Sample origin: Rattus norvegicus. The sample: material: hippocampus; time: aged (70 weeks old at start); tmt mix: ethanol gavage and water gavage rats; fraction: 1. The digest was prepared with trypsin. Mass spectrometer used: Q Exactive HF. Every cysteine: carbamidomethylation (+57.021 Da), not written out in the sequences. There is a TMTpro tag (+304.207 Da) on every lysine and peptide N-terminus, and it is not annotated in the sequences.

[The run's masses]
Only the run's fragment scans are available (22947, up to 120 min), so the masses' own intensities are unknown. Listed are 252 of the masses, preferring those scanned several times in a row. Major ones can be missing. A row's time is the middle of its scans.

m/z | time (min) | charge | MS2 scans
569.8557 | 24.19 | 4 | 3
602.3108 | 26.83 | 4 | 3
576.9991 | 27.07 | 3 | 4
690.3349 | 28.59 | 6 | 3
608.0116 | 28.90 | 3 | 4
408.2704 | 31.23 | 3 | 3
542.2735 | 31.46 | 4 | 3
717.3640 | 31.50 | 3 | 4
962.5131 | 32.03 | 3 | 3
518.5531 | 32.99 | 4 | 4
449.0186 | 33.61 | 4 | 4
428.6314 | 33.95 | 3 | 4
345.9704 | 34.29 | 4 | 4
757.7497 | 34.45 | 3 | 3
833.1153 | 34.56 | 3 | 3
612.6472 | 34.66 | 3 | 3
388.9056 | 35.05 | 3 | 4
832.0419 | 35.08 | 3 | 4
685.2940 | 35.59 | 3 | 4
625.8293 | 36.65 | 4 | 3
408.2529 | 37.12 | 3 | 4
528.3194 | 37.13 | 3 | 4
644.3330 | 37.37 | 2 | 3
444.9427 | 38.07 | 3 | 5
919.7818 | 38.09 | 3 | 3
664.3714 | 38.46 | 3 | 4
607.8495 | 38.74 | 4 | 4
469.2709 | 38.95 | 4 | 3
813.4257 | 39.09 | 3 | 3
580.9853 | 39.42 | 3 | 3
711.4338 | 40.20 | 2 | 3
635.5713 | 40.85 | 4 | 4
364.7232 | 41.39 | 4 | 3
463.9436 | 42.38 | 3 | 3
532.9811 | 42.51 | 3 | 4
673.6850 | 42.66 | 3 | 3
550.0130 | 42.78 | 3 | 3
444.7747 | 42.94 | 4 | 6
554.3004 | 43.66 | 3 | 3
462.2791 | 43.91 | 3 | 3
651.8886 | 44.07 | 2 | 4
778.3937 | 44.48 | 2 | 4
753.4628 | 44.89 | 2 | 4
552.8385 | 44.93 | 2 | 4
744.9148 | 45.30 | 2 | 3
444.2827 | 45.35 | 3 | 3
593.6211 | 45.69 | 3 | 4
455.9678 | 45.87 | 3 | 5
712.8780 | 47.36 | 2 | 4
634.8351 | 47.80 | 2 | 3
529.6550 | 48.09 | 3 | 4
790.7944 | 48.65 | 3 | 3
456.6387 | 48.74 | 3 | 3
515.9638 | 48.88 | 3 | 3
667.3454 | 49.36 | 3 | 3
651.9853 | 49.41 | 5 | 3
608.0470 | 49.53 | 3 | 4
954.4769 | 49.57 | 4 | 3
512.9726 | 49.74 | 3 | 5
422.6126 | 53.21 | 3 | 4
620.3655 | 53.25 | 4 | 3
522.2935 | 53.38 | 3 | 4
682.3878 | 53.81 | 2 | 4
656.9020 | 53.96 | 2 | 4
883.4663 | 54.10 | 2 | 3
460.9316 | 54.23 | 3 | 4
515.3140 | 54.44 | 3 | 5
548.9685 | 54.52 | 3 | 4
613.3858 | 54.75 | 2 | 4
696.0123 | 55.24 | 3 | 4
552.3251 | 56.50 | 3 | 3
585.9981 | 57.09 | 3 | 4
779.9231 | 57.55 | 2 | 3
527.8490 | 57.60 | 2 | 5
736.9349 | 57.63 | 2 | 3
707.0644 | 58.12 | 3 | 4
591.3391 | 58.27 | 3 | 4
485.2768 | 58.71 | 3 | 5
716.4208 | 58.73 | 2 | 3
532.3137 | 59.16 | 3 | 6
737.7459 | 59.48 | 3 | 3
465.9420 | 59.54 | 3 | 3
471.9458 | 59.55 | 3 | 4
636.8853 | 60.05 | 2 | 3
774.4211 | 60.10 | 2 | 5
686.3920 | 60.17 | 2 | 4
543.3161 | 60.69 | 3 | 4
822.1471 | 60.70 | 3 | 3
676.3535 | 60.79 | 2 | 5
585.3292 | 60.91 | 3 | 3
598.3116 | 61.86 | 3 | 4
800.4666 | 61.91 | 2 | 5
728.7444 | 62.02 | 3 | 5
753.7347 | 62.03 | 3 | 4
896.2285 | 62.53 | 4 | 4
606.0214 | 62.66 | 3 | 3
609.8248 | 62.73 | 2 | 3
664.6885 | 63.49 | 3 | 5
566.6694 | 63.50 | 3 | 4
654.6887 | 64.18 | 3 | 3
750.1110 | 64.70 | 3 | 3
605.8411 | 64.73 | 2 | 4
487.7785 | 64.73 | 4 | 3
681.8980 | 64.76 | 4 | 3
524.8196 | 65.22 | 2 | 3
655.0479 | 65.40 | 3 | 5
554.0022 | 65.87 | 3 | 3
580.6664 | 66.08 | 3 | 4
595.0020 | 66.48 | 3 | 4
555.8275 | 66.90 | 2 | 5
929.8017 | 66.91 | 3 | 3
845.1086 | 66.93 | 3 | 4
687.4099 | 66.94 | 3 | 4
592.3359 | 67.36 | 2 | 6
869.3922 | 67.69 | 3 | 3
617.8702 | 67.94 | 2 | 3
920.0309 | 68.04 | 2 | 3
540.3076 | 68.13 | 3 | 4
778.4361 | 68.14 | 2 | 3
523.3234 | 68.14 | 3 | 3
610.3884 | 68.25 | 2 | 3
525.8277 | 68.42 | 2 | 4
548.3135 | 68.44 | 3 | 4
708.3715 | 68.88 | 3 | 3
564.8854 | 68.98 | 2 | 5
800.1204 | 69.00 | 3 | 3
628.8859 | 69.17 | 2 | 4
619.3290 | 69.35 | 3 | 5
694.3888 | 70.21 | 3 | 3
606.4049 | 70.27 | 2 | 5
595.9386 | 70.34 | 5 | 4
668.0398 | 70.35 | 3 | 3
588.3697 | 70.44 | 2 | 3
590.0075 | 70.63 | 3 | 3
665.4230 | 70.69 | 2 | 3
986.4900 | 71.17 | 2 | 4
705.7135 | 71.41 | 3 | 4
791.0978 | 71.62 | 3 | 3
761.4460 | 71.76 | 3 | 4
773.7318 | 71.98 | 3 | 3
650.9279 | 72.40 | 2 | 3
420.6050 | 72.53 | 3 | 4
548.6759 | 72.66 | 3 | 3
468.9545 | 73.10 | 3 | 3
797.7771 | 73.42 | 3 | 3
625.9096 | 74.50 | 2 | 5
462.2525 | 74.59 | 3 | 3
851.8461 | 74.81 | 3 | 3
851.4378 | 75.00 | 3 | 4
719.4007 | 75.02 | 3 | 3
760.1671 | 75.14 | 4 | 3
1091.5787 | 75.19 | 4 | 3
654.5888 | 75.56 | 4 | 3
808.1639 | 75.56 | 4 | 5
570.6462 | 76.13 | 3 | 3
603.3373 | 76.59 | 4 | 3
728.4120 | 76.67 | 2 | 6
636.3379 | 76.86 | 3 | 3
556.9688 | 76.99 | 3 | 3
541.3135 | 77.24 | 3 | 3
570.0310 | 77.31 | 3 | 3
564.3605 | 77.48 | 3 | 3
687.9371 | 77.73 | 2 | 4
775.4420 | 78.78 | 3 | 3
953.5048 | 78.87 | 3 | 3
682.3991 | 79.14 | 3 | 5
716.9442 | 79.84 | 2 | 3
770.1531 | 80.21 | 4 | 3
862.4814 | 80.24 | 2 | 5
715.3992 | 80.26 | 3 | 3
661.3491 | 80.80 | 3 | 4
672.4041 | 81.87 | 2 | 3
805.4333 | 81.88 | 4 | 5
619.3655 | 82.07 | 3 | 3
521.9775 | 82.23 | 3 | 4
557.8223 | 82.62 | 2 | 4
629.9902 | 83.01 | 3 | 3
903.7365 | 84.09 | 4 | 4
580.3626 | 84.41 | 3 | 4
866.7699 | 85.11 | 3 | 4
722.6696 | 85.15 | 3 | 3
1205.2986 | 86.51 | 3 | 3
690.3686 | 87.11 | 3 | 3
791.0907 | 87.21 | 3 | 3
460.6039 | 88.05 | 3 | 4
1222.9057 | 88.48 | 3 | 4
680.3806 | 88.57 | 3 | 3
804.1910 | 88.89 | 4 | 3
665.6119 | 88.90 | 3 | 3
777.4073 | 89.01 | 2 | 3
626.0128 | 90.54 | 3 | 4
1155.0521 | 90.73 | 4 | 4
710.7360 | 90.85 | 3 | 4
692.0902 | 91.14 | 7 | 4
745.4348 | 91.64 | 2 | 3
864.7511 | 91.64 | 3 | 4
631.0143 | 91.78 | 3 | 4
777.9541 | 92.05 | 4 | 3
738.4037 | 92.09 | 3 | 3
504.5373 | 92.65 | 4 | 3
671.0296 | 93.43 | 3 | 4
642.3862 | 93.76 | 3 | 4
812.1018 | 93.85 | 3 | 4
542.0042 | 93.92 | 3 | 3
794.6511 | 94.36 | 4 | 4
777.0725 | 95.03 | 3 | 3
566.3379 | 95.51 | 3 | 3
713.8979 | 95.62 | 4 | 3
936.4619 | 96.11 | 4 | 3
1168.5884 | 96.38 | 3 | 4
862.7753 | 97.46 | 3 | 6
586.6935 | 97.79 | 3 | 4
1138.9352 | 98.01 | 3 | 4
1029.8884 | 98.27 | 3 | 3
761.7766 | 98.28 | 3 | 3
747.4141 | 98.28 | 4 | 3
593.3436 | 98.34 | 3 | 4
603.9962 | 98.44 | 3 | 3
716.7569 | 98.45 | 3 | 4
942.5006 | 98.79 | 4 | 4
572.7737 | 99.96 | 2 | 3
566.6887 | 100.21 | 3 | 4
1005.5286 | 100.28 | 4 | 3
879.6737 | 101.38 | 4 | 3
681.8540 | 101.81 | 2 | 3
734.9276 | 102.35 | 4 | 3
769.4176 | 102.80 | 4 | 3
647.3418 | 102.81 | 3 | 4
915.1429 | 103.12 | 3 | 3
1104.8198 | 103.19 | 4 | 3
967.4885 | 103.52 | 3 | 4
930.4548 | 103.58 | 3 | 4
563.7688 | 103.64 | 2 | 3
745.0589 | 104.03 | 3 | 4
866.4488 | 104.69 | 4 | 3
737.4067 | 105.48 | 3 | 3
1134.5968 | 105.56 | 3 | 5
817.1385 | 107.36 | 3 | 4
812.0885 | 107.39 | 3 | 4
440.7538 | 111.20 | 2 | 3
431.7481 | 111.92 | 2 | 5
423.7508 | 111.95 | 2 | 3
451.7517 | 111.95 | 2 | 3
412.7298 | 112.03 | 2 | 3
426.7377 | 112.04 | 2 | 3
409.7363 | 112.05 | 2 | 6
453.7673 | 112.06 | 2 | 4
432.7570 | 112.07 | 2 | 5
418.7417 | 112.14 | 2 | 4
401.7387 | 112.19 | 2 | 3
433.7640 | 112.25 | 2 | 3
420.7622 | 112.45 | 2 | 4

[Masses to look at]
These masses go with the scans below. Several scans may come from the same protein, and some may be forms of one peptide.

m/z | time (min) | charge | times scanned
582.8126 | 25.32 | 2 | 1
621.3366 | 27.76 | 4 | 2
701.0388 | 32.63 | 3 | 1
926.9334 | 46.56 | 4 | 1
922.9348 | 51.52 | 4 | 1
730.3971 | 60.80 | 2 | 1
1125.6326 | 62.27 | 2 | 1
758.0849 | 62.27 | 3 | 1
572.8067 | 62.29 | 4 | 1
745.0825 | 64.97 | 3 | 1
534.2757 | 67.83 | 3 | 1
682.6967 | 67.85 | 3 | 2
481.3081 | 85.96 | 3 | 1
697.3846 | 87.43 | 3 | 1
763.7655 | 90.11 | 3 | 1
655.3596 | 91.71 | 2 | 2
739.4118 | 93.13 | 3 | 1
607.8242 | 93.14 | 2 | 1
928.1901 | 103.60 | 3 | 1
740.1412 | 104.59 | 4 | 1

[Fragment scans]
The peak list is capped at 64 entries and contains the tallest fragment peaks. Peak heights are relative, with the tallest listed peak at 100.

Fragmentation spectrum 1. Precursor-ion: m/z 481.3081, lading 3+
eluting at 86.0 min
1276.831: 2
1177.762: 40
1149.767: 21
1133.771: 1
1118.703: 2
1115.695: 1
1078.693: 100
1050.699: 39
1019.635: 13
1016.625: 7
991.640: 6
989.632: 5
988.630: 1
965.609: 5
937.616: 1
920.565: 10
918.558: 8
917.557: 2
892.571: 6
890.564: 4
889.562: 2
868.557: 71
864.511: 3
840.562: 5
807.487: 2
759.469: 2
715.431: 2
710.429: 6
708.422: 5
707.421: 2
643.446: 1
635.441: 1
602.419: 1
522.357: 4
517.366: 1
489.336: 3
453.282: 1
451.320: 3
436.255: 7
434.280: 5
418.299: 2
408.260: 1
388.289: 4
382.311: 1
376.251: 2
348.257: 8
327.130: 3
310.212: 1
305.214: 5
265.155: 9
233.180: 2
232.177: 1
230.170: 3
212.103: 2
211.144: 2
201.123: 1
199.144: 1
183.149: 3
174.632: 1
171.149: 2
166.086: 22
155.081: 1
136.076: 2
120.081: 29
Leading candidate: MKPLVVF (confidence 98%)
Peak assignments: 1078.693 b4, 868.557 b2, 1177.762 b5, 1050.699 a4, 120.081 imm(F), 166.086 y1, 1149.767 a5, 265.155 y2, 436.255 b1, 840.562 a2, 305.214 tag ion, 965.609 b3, 989.632 y6-NH3, 183.149 internal-PL-CO, 211.144 internal-PL, 1276.831 b6, 171.149 internal-VV-CO, 643.446 internal-KPL, 408.260 a1, 310.212 internal-PLV, 199.144 internal-VV, 937.616 a3

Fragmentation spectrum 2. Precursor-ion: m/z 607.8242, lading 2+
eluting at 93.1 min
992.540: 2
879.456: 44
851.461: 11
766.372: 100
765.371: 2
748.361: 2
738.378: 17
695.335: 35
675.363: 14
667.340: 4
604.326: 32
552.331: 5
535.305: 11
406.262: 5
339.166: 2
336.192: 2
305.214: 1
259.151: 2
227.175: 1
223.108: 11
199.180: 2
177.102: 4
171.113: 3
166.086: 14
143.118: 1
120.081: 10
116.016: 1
Leading candidate: TECALLGF (confidence 99%)
Peak assignments: 766.372 b4, 879.456 b5, 695.335 b3, 738.378 a4, 166.086 y1, 223.108 y2, 535.305 b2, 851.461 a5, 120.081 imm(F), 406.262 b1, 667.340 a3, 171.113 internal-LG, 336.192 y3, 199.180 internal-LL-CO, 992.540 b6, 748.361 b4-H2O, 227.175 internal-LL, 143.118 internal-LG-CO, 305.214 tag ion

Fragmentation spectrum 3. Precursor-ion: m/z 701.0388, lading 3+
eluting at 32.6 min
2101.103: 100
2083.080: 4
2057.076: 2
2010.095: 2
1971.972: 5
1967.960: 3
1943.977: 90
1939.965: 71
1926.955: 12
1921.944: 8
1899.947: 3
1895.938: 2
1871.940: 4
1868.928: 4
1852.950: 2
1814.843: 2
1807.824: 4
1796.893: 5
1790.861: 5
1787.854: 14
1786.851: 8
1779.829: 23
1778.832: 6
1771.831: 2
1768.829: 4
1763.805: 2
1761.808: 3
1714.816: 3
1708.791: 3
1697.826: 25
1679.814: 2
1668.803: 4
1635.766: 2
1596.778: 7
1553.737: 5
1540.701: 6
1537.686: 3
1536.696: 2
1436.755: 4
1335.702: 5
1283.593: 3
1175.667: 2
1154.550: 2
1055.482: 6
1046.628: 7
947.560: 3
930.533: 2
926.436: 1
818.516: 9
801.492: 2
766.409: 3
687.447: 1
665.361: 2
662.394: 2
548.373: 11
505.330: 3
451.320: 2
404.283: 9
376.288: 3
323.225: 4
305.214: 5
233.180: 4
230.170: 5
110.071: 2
Leading candidate: VTCTCEVENRPK (confidence 99%)
Peak assignments: 2101.103 p, 1697.826 y11, 548.373 y2, 818.516 y4, 404.283 b1, 1596.778 y10, 1046.628 y6, 1055.482 b6, 1335.702 y8, 1553.737 b10, 305.214 tag ion, 1436.755 y9, 376.288 a1, 1283.593 b8, 947.560 y5, 766.409 b4, 505.330 b2, 665.361 b3, 1154.550 b7, 451.320 y1, 1175.667 y7, 930.533 y5-NH3, 1679.814 y11-H2O, 801.492 y4-NH3, 687.447 y3-NH3, 926.436 b5

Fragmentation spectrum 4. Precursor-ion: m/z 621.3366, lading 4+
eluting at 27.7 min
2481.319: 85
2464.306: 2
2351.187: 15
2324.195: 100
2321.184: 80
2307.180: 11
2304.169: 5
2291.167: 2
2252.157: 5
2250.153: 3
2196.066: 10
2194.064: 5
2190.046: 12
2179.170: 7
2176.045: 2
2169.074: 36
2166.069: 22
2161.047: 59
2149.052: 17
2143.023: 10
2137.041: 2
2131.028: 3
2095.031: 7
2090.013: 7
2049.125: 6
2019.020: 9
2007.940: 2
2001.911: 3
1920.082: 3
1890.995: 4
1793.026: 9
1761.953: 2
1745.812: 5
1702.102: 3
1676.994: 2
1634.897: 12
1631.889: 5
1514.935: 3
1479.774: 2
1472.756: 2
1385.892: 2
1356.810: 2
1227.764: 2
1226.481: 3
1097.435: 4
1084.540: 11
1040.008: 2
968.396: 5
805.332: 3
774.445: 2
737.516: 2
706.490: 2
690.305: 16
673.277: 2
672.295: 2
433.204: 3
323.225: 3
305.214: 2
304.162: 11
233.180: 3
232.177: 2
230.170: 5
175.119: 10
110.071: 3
Leading candidate: KSKEEYDQEEER (confidence 90%)
Peak assignments: 690.305 y5, 304.162 y2, 175.119 y1, 1793.026 b7, 2179.170 b10, 968.396 y7, 1745.812 y11, 1097.435 y8, 433.204 y3, 805.332 y6, 1514.935 b5, 1226.481 y9, 305.214 tag ion, 1385.892 b4, 673.277 y5-NH3, 2291.167 b11-NH3, 737.516 b1, 672.295 y5-H2O

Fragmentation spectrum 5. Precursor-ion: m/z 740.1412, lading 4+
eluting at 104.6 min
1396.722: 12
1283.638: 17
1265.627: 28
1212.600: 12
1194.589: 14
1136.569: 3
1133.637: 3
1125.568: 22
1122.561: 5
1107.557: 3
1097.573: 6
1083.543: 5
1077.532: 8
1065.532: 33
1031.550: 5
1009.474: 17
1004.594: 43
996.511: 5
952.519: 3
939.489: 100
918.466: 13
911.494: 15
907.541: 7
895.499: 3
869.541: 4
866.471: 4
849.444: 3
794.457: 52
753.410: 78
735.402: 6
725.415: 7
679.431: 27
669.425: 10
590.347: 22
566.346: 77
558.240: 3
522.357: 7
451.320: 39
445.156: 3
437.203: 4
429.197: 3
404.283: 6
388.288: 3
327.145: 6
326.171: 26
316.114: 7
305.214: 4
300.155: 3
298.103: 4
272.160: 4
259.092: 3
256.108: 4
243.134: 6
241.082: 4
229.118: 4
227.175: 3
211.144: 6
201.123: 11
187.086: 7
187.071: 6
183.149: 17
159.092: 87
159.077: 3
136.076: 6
Leading candidate: VGEYWWSAILEGEEPIDIDK (confidence 99%)
Peak assignments: 939.489 b5, 159.092 imm(W), 753.410 b4, 566.346 y2, 794.457 y4, 1004.594 y6, 451.320 y1, 1265.627 b8-H2O, 679.431 y3, 326.171 internal-PID, 590.347 b3, 1125.568 b6, 1283.638 b8, 183.149 internal-PI-CO, 911.494 a5, 1194.589 b7-H2O, 1212.600 b7, 1396.722 b9, 201.123 internal-ID-CO, 316.114 internal-EGE, 907.541 y5, 725.415 a4, 404.283 b1, 1097.573 a6, 136.076 imm(Y), 735.402 b4-H2O, 243.134 internal-LE, 211.144 internal-PI, 187.071 internal-GE, 298.103 internal-EGE-H2O, 305.214 tag ion, 229.118 internal-ID, 272.160 internal-SAI, 241.082 internal-EE-H2O, 445.156 internal-EGEE, 259.092 internal-EE, 429.197 internal-LEGE, 1107.557 b6-H2O, 300.155 internal-LEG, 159.077 internal-SA, 227.175 internal-IL, 1133.637 y7

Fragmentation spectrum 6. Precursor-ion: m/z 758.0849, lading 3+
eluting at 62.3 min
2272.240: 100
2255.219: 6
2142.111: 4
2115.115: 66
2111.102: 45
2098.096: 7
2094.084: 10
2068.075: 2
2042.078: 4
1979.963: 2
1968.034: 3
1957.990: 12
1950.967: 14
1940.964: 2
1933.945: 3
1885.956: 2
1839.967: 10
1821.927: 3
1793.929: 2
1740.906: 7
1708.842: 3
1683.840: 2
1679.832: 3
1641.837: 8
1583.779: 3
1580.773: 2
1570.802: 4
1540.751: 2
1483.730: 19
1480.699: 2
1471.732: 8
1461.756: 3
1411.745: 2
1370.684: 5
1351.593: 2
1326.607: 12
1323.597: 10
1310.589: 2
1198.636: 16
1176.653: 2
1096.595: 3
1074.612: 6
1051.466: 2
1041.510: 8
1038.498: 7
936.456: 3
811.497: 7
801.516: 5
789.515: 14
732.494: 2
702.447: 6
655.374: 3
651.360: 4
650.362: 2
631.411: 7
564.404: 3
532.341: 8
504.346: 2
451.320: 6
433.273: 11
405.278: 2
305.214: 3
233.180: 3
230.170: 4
Leading candidate: QVVAVTGDGTNDGPALK with a sodium ion in place of a proton (+21.982 Da); the site is not settled (confidence 90%)
Peak assignments: 2272.240 p, 1483.730 b12, 789.515 y5, 433.273 b1, 1839.967 y16, 1641.837 y14, 1471.732 y12, 532.341 b2, 1740.906 y15, 631.411 b3, 702.447 b4, 451.320 y1, 801.516 b5, 1370.684 y11, 1570.802 y13, 1821.927 b16, 305.214 tag ion, 1708.842 b15, 564.404 y2, 1096.595 b8, 1176.653 y9, 1540.751 b13, 732.494 y4, 405.278 a1, 504.346 a2, 1793.929 a16

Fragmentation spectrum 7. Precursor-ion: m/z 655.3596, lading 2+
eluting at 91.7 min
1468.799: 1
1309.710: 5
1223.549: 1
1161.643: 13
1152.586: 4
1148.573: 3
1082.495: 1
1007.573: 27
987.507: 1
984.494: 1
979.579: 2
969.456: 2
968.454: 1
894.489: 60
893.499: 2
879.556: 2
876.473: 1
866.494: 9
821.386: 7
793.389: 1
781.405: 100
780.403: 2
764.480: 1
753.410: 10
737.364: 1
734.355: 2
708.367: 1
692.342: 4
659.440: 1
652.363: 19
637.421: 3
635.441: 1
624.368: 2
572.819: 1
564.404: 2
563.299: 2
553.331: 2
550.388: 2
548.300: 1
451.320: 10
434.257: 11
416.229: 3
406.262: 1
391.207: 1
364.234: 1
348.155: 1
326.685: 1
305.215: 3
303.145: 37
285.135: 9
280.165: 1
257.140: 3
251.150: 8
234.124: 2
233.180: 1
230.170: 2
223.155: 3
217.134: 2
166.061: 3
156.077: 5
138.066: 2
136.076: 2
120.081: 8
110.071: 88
Leading candidate: EFAEILHF (confidence 99%)
Peak assignments: 781.405 b4, 110.071 imm(H), 894.489 b5, 303.145 y2, 1007.573 b6, 652.363 b3, 434.257 b1, 753.410 a4, 285.135 y2-H2O, 866.494 a5, 120.081 imm(F), 251.150 internal-LH, 1309.710 p, 416.229 y3, 305.215 tag ion, 223.155 internal-LH-CO, 979.579 a6, 553.331 a2, 624.368 a3, 348.155 internal-FAE, 406.262 a1, 572.819 b7^2+, 364.234 internal-ILH

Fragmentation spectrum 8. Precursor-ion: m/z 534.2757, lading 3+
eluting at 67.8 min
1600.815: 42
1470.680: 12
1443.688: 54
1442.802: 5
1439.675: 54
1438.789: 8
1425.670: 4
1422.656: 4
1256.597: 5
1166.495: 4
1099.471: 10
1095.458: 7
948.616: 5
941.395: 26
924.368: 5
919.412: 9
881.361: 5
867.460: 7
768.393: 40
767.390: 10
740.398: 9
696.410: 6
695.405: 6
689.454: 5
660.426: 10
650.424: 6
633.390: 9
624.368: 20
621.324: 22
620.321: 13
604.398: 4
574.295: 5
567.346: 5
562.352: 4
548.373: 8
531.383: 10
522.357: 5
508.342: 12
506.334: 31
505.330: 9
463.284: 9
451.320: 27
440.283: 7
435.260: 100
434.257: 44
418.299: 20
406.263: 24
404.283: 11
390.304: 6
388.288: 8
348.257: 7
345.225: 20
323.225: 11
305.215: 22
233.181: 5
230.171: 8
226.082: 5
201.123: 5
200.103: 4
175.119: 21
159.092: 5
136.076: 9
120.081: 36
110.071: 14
Leading candidate: IIEPMACDGLR and a sodium ion in place of a proton (+21.982 Da), position not fixed by the fragments (confidence 40%); other (confidence 60%)
Peak assignments: 1600.815 p, 941.395 y8, 305.215 tag ion, 175.119 y1, 345.225 y3, 418.299 b1, 660.426 b3, 531.383 b2, 390.304 a1, 924.368 y8-NH3, 1256.597 b8, 1166.495 y10-NH3

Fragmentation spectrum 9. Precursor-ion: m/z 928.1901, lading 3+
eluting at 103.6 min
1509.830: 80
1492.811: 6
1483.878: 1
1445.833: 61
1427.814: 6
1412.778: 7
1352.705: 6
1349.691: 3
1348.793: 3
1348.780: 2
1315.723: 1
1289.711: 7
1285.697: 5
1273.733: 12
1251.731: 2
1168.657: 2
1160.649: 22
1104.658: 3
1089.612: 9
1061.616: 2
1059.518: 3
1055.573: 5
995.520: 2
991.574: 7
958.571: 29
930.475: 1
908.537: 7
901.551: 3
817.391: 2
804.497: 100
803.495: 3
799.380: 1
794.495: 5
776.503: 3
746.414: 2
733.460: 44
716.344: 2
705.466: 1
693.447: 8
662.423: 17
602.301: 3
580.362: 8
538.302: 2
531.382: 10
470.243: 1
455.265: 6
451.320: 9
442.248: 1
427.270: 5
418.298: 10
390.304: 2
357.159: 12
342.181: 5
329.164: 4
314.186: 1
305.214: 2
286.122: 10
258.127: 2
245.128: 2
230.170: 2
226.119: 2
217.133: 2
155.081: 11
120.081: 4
Leading candidate: ILMAAPGMAIPPFIM(+15.99)NTLEK (confidence 99%)
Peak assignments: 804.497 b5, 1509.830 y10, 1445.833 y10-CH4SO, 733.460 b4, 958.571 b7, 1160.649 b9, 662.423 b3, 357.159 internal-APGM, 1273.733 b10, 155.081 internal-PG, 531.382 b2, 418.298 b1, 286.122 internal-PGM, 1089.612 b8, 451.320 y1, 580.362 y2, 693.447 y3, 991.574 y6-CH4SO, 1412.778 y9, 908.537 y5, 455.265 internal-IPPF, 1492.811 y10-NH3, 794.495 y4, 342.181 internal-PPF, 1055.573 y6, 120.081 imm(F), 776.503 a5, 901.551 b6, 602.301 internal-PPFIM(+15.99), 1104.658 y7-CH4SO, 390.304 a1, 245.128 internal-PF, 226.119 internal-APG, 305.214 tag ion, 1061.616 a8, 746.414 y10-H2O^2+, 1168.657 y7, 1348.780 y9-CH4SO, 716.344 internal-PPFIM(+15.99)N, 1251.731 y8-CH4SO, 217.133 internal-PF-CO, 705.466 a4, 470.243 internal-PGMAI, 1315.723 y8

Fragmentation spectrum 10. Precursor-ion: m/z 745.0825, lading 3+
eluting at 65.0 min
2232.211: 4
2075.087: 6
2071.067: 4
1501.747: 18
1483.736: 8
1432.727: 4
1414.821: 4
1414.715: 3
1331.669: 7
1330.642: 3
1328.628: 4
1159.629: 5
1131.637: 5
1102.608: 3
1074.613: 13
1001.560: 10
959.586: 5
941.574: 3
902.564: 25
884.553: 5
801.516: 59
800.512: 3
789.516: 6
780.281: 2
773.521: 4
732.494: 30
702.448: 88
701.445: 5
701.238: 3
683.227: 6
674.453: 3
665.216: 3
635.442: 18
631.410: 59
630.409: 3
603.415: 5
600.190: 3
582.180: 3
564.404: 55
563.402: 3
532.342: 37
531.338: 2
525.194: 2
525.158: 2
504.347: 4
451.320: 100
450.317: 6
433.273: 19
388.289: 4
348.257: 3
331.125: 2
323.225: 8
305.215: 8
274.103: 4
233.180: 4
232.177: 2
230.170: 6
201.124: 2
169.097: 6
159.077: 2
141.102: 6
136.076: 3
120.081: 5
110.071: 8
Relative to scan 6, the neutral mass is about 39.01 Da lighter. The peaks in common include scan 6's b2, b3, b4, b5, y1, y2, y4 and y5. Moved by the same mass: that scan's b13 to 1501.747, y11 to 1331.669, y12 to 1432.727.
Leading candidate: QVVAVTGDGTN(-17.03)DGPALK (confidence 75%); other (confidence 25%)
Peak assignments: 451.320 y1, 702.448 b4, 631.410 b3, 801.516 b5, 564.404 y2, 532.342 b2, 732.494 y4, 902.564 b6, 433.273 b1, 1501.747 b13, 635.442 y3, 1074.613 b8, 1001.560 y7, 1483.736 b13-H2O, 305.215 tag ion, 1331.669 y11, 789.516 y5, 169.097 internal-PA, 141.102 internal-PA-CO, 603.415 a3, 1131.637 b9, 884.553 b6-H2O, 959.586 b7, 1159.629 y9, 773.521 a5, 504.347 a2, 1432.727 y12, 274.103 internal-TGD, 1102.608 y8, 674.453 a4, 1414.715 y12-H2O, 941.574 b7-H2O, 201.124 internal-VT, 159.077 internal-TG, 331.125 internal-TGDG

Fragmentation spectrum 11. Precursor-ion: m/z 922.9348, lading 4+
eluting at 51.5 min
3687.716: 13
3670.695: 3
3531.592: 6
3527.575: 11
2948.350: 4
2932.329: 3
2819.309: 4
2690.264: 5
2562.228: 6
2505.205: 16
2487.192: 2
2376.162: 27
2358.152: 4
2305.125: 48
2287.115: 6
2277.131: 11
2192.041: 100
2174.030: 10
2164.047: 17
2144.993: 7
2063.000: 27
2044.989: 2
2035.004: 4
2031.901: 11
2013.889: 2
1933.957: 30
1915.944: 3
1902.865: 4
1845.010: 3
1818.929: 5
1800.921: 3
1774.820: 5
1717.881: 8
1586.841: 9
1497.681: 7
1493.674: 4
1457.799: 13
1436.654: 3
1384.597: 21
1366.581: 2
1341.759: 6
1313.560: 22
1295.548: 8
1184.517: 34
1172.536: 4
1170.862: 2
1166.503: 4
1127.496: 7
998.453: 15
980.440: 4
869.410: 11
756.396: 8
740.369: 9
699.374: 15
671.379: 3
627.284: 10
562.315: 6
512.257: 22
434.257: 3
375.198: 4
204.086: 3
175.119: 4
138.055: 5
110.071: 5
Leading candidate: EAGHGPGKDEMTDEELAEGEEEIDHAER (confidence 99%)
Peak assignments: 2192.041 b15, 2305.125 b16, 1184.517 y10, 1933.957 b13, 2063.000 b14, 2376.162 b17, 1313.560 y11, 512.257 y4, 1384.597 y12, 2164.047 a15, 2505.205 b18, 699.374 b4, 998.453 y8, 1457.799 b9, 2277.131 a16, 869.410 y7, 627.284 y5, 2174.030 b15-H2O, 740.369 y6, 1586.841 b10, 756.396 b5, 1717.881 b11, 1295.548 y11-H2O, 1127.496 y9, 1497.681 y13, 2562.228 b19, 2287.115 b16-H2O, 562.315 b3, 1818.929 b12, 110.071 imm(H), 2035.004 a14, 980.440 y8-H2O, 175.119 y1, 375.198 y3, 1166.503 y10-H2O, 2358.152 b17-H2O, 1800.921 b12-H2O, 434.257 b1, 2932.329 b22-NH3, 1915.944 b13-H2O, 671.379 a4, 2487.192 b18-H2O, 1366.581 y12-H2O, 2044.989 b14-H2O

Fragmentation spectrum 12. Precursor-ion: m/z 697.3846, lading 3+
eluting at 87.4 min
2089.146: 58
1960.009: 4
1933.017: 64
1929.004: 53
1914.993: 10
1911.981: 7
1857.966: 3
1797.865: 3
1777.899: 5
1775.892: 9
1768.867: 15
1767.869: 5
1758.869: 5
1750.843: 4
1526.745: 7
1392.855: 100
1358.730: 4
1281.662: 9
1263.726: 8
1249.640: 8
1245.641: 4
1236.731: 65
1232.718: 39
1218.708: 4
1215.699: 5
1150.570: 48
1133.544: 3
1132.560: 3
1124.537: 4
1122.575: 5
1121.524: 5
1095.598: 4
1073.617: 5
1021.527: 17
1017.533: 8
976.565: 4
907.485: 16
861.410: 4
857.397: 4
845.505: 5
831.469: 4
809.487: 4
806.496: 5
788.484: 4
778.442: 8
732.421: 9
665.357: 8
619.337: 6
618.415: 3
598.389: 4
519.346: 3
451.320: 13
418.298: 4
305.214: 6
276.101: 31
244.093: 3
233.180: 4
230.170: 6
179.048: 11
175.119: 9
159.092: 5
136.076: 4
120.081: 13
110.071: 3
Leading candidate: AENLLLDADMNIK + a sodium ion in place of a proton (+21.982 Da) (site open) (confidence 40%); other (confidence 60%)
Peak assignments: 451.320 y1, 1281.662 b9, 732.421 b4, 1017.533 y6, 1526.745 b11, 619.337 b3, 305.214 tag ion, 845.505 b5, 1073.617 b7, 809.487 y4, 1358.730 y9, 1245.641 y8, 1132.560 y7

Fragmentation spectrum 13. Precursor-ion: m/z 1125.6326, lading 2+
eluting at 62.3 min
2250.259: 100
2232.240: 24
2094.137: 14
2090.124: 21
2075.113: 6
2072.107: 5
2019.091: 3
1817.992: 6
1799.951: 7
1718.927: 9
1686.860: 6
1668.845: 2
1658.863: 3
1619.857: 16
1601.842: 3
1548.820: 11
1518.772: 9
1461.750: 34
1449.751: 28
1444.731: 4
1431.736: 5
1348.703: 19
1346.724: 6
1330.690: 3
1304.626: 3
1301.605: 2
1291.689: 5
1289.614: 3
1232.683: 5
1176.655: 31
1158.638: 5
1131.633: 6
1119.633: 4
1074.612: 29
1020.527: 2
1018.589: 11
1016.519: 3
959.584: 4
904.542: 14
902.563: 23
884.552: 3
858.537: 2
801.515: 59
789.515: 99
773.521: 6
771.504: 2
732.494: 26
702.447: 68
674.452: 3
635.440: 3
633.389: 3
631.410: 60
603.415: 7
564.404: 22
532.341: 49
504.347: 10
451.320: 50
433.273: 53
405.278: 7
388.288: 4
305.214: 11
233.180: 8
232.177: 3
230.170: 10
Against scan 6, the neutral mass is about 21.98 Da lighter. Shared peaks include that scan's b3, b4, b5, y1, y2, y4, y5 and y9. Moved by the same mass: scan 6's b8 to 1074.612, b12 to 1461.750, b13 to 1518.772, b15 to 1686.860, b16 to 1799.951.
Leading candidate: QVVAVTGDGTNDGPALK (confidence 99%)
Peak assignments: 2250.259 p, 789.515 y5, 702.447 b4, 631.410 b3, 801.515 b5, 433.273 b1, 451.320 y1, 532.341 b2, 1461.750 b12, 1176.655 y9, 1074.612 b8, 1449.751 y12, 732.494 y4, 902.563 b6, 564.404 y2, 1348.703 y11, 1619.857 y14, 904.542 y6, 1548.820 y13, 1018.589 y7, 305.214 tag ion, 504.347 a2, 1518.772 b13, 1718.927 y15, 603.415 a3, 405.278 a1, 1799.951 b16, 1686.860 b15, 773.521 a5, 1346.724 b11, 1817.992 y16, 1131.633 b9, 1232.683 b10, 1291.689 y10, 1431.736 y12-H2O, 1158.638 y9-H2O, 959.584 b7, 1119.633 y8, 1444.731 b12-NH3, 674.452 a4, 1330.690 y11-H2O, 1601.842 y14-H2O, 1658.863 a15, 884.552 b6-H2O, 635.440 y3, 1668.845 b15-H2O

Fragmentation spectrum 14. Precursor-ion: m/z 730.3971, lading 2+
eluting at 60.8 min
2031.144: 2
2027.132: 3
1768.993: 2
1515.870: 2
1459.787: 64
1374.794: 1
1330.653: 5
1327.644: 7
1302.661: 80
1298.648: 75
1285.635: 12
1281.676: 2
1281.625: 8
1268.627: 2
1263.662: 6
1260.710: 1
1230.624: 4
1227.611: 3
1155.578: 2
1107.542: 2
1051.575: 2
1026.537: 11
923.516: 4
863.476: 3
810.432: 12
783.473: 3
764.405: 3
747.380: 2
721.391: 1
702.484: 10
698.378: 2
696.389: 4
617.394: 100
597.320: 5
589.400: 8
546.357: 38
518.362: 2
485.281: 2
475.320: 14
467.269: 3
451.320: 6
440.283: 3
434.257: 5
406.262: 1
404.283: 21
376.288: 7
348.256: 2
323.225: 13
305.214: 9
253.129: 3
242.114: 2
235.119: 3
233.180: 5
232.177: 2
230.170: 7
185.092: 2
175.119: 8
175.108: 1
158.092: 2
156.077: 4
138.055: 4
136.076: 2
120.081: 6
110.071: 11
Leading candidate: EYVNIQSFR (confidence 90%)
Peak assignments: 1459.787 p, 810.432 b4, 1026.537 y8, 305.214 tag ion, 175.119 y1, 120.081 imm(F), 597.320 b2, 434.257 b1, 696.389 b3, 923.516 b5, 863.476 y7, 764.405 y6, 158.092 y1-NH3, 1051.575 b6, 136.076 imm(Y), 747.380 y6-NH3, 406.262 a1, 721.391 p-H2O^2+

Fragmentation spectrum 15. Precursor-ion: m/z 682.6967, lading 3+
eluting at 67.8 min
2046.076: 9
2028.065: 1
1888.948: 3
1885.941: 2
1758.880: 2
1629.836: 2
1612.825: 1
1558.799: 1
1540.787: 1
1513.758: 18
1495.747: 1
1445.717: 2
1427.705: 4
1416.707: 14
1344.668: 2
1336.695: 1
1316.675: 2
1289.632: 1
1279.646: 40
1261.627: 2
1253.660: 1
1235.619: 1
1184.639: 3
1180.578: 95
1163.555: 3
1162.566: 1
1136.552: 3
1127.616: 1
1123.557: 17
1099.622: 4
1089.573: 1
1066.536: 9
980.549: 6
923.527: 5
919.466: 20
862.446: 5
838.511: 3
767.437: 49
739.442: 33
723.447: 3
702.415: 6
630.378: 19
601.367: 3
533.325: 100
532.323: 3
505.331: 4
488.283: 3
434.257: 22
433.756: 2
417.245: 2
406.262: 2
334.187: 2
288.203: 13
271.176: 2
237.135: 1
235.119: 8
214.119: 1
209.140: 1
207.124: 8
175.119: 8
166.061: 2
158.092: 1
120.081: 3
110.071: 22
Leading candidate: EVPHVGGFGCTLAELR (confidence 99%)
Peak assignments: 533.325 b2, 1180.578 y11, 767.437 b4, 1279.646 y12, 739.442 a4, 434.257 b1, 110.071 imm(H), 919.466 y8, 630.378 b3, 1513.758 y14, 1123.557 y10, 1416.707 y13, 288.203 y2, 2046.076 p, 1066.536 y9, 235.119 internal-PH, 207.124 internal-PH-CO, 175.119 y1, 980.549 b7, 702.415 y6, 862.446 y7, 923.527 b6, 505.331 a2, 1099.622 a8, 1427.705 b11-H2O, 1163.555 y11-NH3, 601.367 y5, 488.283 y4, 120.081 imm(F), 1184.639 b9, 1445.717 b11, 433.756 b5^2+, 1344.668 b10, 334.187 internal-VPH, 1316.675 a10, 406.262 a1, 1629.836 b13, 1758.880 b14, 417.245 y3, 271.176 y2-NH3, 1261.627 y12-H2O, 158.092 y1-NH3, 1495.747 y14-H2O, 1127.616 b8, 1162.566 y11-H2O, 1558.799 b12, 209.140 internal-HV-CO, 1612.825 y15, 1540.787 b12-H2O, 237.135 internal-HV, 214.119 internal-VGG

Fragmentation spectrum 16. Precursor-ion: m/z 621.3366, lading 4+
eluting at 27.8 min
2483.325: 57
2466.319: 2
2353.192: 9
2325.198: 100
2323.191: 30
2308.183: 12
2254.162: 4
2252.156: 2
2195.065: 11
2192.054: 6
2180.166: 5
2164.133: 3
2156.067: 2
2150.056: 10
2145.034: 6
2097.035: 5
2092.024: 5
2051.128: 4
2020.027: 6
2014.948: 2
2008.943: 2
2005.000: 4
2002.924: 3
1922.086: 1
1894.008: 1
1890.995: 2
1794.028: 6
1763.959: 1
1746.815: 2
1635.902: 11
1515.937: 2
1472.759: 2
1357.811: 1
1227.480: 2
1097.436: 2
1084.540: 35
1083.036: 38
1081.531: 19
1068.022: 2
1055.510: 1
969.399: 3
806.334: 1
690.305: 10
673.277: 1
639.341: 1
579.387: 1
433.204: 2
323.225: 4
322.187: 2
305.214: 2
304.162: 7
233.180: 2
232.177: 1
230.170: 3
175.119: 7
Same precursor as scan 4 and at about the same time. Recurring here: that scan's y1, y2, y3, y5 and y8.
Leading candidate: KSKEEYDQEEER (confidence 90%)
Peak assignments: 690.305 y5, 304.162 y2, 175.119 y1, 1097.436 y8, 433.204 y3, 305.214 tag ion, 673.277 y5-NH3

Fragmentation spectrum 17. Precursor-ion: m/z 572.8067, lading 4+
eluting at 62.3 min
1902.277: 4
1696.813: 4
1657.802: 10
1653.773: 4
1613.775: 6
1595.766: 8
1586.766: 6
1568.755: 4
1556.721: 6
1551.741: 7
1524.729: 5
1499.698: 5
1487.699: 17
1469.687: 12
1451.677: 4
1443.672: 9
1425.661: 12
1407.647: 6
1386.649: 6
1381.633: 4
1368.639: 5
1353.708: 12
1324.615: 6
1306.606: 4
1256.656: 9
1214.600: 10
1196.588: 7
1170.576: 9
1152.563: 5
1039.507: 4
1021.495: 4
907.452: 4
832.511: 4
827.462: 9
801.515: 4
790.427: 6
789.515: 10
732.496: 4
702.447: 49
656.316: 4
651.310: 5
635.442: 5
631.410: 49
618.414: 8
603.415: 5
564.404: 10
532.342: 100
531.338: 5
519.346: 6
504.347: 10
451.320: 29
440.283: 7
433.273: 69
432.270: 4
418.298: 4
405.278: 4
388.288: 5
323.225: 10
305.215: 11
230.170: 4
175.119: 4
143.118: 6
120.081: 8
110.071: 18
Relative to scan 13, the neutral mass is about 37.95 Da heavier. Shared peaks include scan 13's b3, b4, b5, y1, y2, y3, y4 and y5. Shifted by that mass: scan 13's b12 to 1499.698, b13 to 1556.721, y9 to 1214.600, y11 to 1386.649, y12 to 1487.699.
Leading candidate: QVVAVTGDGTNDGPALK with a calcium ion in place of two protons (+37.947 Da) (unlocalised) (confidence 90%)
Peak assignments: 532.342 b2, 433.273 b1, 702.447 b4, 631.410 b3, 451.320 y1, 1487.699 y12, 1469.687 y12-H2O, 305.215 tag ion, 789.515 y5, 564.404 y2, 504.347 a2, 1214.600 y9, 1657.802 y14, 618.414 y3-NH3, 1196.588 y9-H2O, 1586.766 y13, 1556.721 b13, 1386.649 y11, 1499.698 b12, 1368.639 y11-H2O, 635.442 y3, 603.415 a3, 1568.755 y13-H2O, 801.515 b5, 1653.773 b14, 656.316 y10-H2O^2+, 405.278 a1, 1039.507 y7-NH3, 732.496 y4

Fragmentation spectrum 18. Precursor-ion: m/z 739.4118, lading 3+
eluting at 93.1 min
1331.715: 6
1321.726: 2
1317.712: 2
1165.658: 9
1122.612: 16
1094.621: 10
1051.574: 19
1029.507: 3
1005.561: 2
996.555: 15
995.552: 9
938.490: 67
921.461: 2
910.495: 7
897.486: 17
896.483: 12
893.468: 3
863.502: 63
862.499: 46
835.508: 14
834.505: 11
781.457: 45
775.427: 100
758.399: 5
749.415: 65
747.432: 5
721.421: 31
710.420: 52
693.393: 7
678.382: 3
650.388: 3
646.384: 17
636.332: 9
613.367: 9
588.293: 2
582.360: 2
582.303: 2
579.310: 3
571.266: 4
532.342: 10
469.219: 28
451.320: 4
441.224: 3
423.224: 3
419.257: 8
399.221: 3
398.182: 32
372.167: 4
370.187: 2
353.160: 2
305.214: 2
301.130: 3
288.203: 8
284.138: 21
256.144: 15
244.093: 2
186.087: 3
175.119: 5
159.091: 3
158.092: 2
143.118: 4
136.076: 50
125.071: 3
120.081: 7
Leading candidate: NINEYLAVVDAPPVELR (confidence 99%)
Peak assignments: 775.427 b4, 938.490 b5, 710.420 y6, 136.076 imm(Y), 781.457 y7, 1051.574 b6, 646.384 b3, 1122.612 b7, 896.483 y8, 1094.621 y10, 532.342 b2, 613.367 y5, 1165.658 y11, 995.552 y9, 288.203 y2, 419.257 b1, 910.495 a5, 693.393 y6-NH3, 175.119 y1, 758.399 b4-NH3, 747.432 a4, 423.224 internal-PPVE, 921.461 b5-NH3, 244.093 internal-NE, 305.214 tag ion, 158.092 y1-NH3

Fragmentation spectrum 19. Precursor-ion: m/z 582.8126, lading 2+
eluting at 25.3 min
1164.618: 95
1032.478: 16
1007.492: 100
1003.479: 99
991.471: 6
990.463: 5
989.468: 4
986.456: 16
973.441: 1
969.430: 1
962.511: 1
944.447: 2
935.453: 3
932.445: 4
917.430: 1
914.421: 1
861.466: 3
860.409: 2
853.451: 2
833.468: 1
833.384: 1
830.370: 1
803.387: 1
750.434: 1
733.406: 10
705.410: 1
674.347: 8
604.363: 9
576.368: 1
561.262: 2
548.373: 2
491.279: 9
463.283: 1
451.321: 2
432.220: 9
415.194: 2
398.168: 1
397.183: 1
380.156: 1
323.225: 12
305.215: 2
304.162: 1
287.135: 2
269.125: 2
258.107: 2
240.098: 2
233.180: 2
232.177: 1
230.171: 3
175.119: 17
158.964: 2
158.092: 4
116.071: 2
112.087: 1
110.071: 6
Leading candidate: GEIEQER (confidence 99%)
Peak assignments: 1164.618 p, 175.119 y1, 733.406 b4, 491.279 b2, 604.363 b3, 432.220 y3, 674.347 y5, 158.092 y1-NH3, 861.466 b5, 305.215 tag ion, 287.135 y2-NH3, 415.194 y3-NH3, 561.262 y4, 304.162 y2, 705.410 a4, 576.368 a3, 112.087 imm(R-NH3), 463.283 a2, 803.387 y6, 833.468 a5

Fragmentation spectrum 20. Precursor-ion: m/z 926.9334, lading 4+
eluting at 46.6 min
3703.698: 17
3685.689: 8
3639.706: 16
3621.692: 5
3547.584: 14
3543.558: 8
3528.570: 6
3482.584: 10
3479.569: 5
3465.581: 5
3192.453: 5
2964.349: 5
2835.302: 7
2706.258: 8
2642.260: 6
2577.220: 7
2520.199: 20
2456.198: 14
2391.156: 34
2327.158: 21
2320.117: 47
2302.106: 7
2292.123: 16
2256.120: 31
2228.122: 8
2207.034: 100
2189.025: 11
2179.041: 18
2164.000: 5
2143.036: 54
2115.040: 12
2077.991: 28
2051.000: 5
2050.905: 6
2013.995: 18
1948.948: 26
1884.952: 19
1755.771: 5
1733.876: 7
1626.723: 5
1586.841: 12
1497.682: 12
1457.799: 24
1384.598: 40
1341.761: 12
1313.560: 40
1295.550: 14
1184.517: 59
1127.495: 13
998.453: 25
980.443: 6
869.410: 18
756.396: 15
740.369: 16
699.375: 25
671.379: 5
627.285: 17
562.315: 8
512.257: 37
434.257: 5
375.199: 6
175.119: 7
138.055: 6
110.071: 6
Relative to scan 11, the neutral mass is about 15.99 Da heavier. Recurring here: scan 11's y6, y7, y8, y9, y10, y11, y12 and y13. Moved by the same mass: that scan's b11 to 1733.876.
Leading candidate: EAGHGPGKDEM(+15.99)TDEELAEGEEEIDHAER (confidence 99%)
Peak assignments: 1184.517 y10, 1313.560 y11, 1384.598 y12, 512.257 y4, 699.375 b4, 998.453 y8, 1457.799 b9, 869.410 y7, 627.285 y5, 740.369 y6, 756.396 b5, 1295.550 y11-H2O, 1127.495 y9, 1497.682 y13, 1586.841 b10, 562.315 b3, 1733.876 b11, 175.119 y1, 110.071 imm(H), 980.443 y8-H2O, 375.199 y3, 1626.723 y14, 434.257 b1, 671.379 a4, 1755.771 y15

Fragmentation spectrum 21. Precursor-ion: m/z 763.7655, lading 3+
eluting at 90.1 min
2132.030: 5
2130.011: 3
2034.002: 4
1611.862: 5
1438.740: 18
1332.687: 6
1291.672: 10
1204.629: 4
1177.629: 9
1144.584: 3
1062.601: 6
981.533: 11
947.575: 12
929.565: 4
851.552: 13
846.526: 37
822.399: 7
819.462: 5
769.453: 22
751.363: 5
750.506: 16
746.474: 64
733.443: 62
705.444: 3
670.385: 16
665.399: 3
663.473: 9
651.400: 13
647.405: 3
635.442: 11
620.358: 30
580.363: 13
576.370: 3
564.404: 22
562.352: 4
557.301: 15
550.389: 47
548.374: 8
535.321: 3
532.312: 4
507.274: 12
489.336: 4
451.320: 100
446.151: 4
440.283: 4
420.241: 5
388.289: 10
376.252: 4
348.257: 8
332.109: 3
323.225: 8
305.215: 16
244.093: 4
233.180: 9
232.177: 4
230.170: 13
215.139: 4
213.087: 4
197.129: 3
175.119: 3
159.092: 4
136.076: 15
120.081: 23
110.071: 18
Leading candidate: SDIILTDDNFTSIVK (confidence 98%)
Peak assignments: 451.320 y1, 733.443 b4, 550.389 y2, 846.526 b5, 620.358 b3, 120.081 imm(F), 1438.740 b10, 305.215 tag ion, 750.506 y4, 851.552 y5, 507.274 b2, 947.575 b6, 1291.672 b9, 1177.629 b8, 663.473 y3, 1062.601 b7, 929.565 b6-H2O, 215.139 internal-LT, 446.151 internal-TDDN, 705.444 a4, 197.129 internal-LT-H2O, 332.109 internal-TDD

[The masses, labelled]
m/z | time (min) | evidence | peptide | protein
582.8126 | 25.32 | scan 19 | GEIEQER | Atp2b3 (or a close relative)
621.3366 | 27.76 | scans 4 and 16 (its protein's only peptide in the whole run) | KSKEEYDQEEER | Cfap36 (rests on one peptide)
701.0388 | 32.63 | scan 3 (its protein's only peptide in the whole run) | VTCTCEVENRPK | Chn3 (rests on one peptide)
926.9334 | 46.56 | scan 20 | EAGHGPGKDEM(+15.99)TDEELAEGEEEIDHAER | Atp2b3
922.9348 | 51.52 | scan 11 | EAGHGPGKDEMTDEELAEGEEEIDHAER | Atp2b3
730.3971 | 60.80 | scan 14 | EYVNIQSFR | Ocrl
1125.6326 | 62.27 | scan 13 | QVVAVTGDGTNDGPALK | Atp2b3 (or a close relative)
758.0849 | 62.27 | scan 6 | QVVAVTGDGTNDGPALK plus a sodium ion in place of a proton (+21.982 Da), site not determined | Atp2b3 (or a close relative)
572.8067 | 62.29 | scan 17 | QVVAVTGDGTNDGPALK with a calcium ion in place of two protons (+37.947 Da) (unlocalised) | Atp2b3 (or a close relative)
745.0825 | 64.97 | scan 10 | QVVAVTGDGTN(-17.03)DGPALK (uncertain) | Atp2b3 (or a close relative), if the peptide is right
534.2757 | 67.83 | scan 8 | IIEPMACDGLR and a sodium ion in place of a proton (+21.982 Da), position not fixed by the fragments (only a guess) | Atp2b3, if the peptide is right
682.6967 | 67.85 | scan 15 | EVPHVGGFGCTLAELR | Atp2b3
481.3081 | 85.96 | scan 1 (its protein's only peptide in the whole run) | MKPLVVF | Cmpk1 (rests on one peptide)
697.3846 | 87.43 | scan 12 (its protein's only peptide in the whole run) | AENLLLDADMNIK with a sodium ion in place of a proton (+21.982 Da) (unlocalised) (only a guess) | Mark1 (or a close relative), if the peptide is right (rests on one peptide)
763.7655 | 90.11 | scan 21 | SDIILTDDNFTSIVK | Atp2b3 (or a close relative)
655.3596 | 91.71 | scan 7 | EFAEILHF | Cyria
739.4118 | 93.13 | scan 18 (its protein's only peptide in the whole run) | NINEYLAVVDAPPVELR | Foxred1 (rests on one peptide)
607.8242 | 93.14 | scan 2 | TECALLGF | Atp2b3 (or a close relative)
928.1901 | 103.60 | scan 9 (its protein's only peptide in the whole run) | ILMAAPGMAIPPFIM(+15.99)NTLEK | Sfxn1 (rests on one peptide)
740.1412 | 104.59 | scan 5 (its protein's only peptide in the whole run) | VGEYWWSAILEGEEPIDIDK | Nudcd3 (rests on one peptide)

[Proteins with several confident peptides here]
- Scans 2, 6, 11, 13, 15, 17, 19, 20 and 21: 6 peptides of Plasma membrane calcium-transporting ATPase 3 (Atp2b3, Q64568). These scans cover residues 20-35, 543-550, 745-751, 787-803, 823-837 and 1068-1095 of its 1258 residues. 4 of the peptides could also come from a close relative. Scans 8 and 10 may belong here too.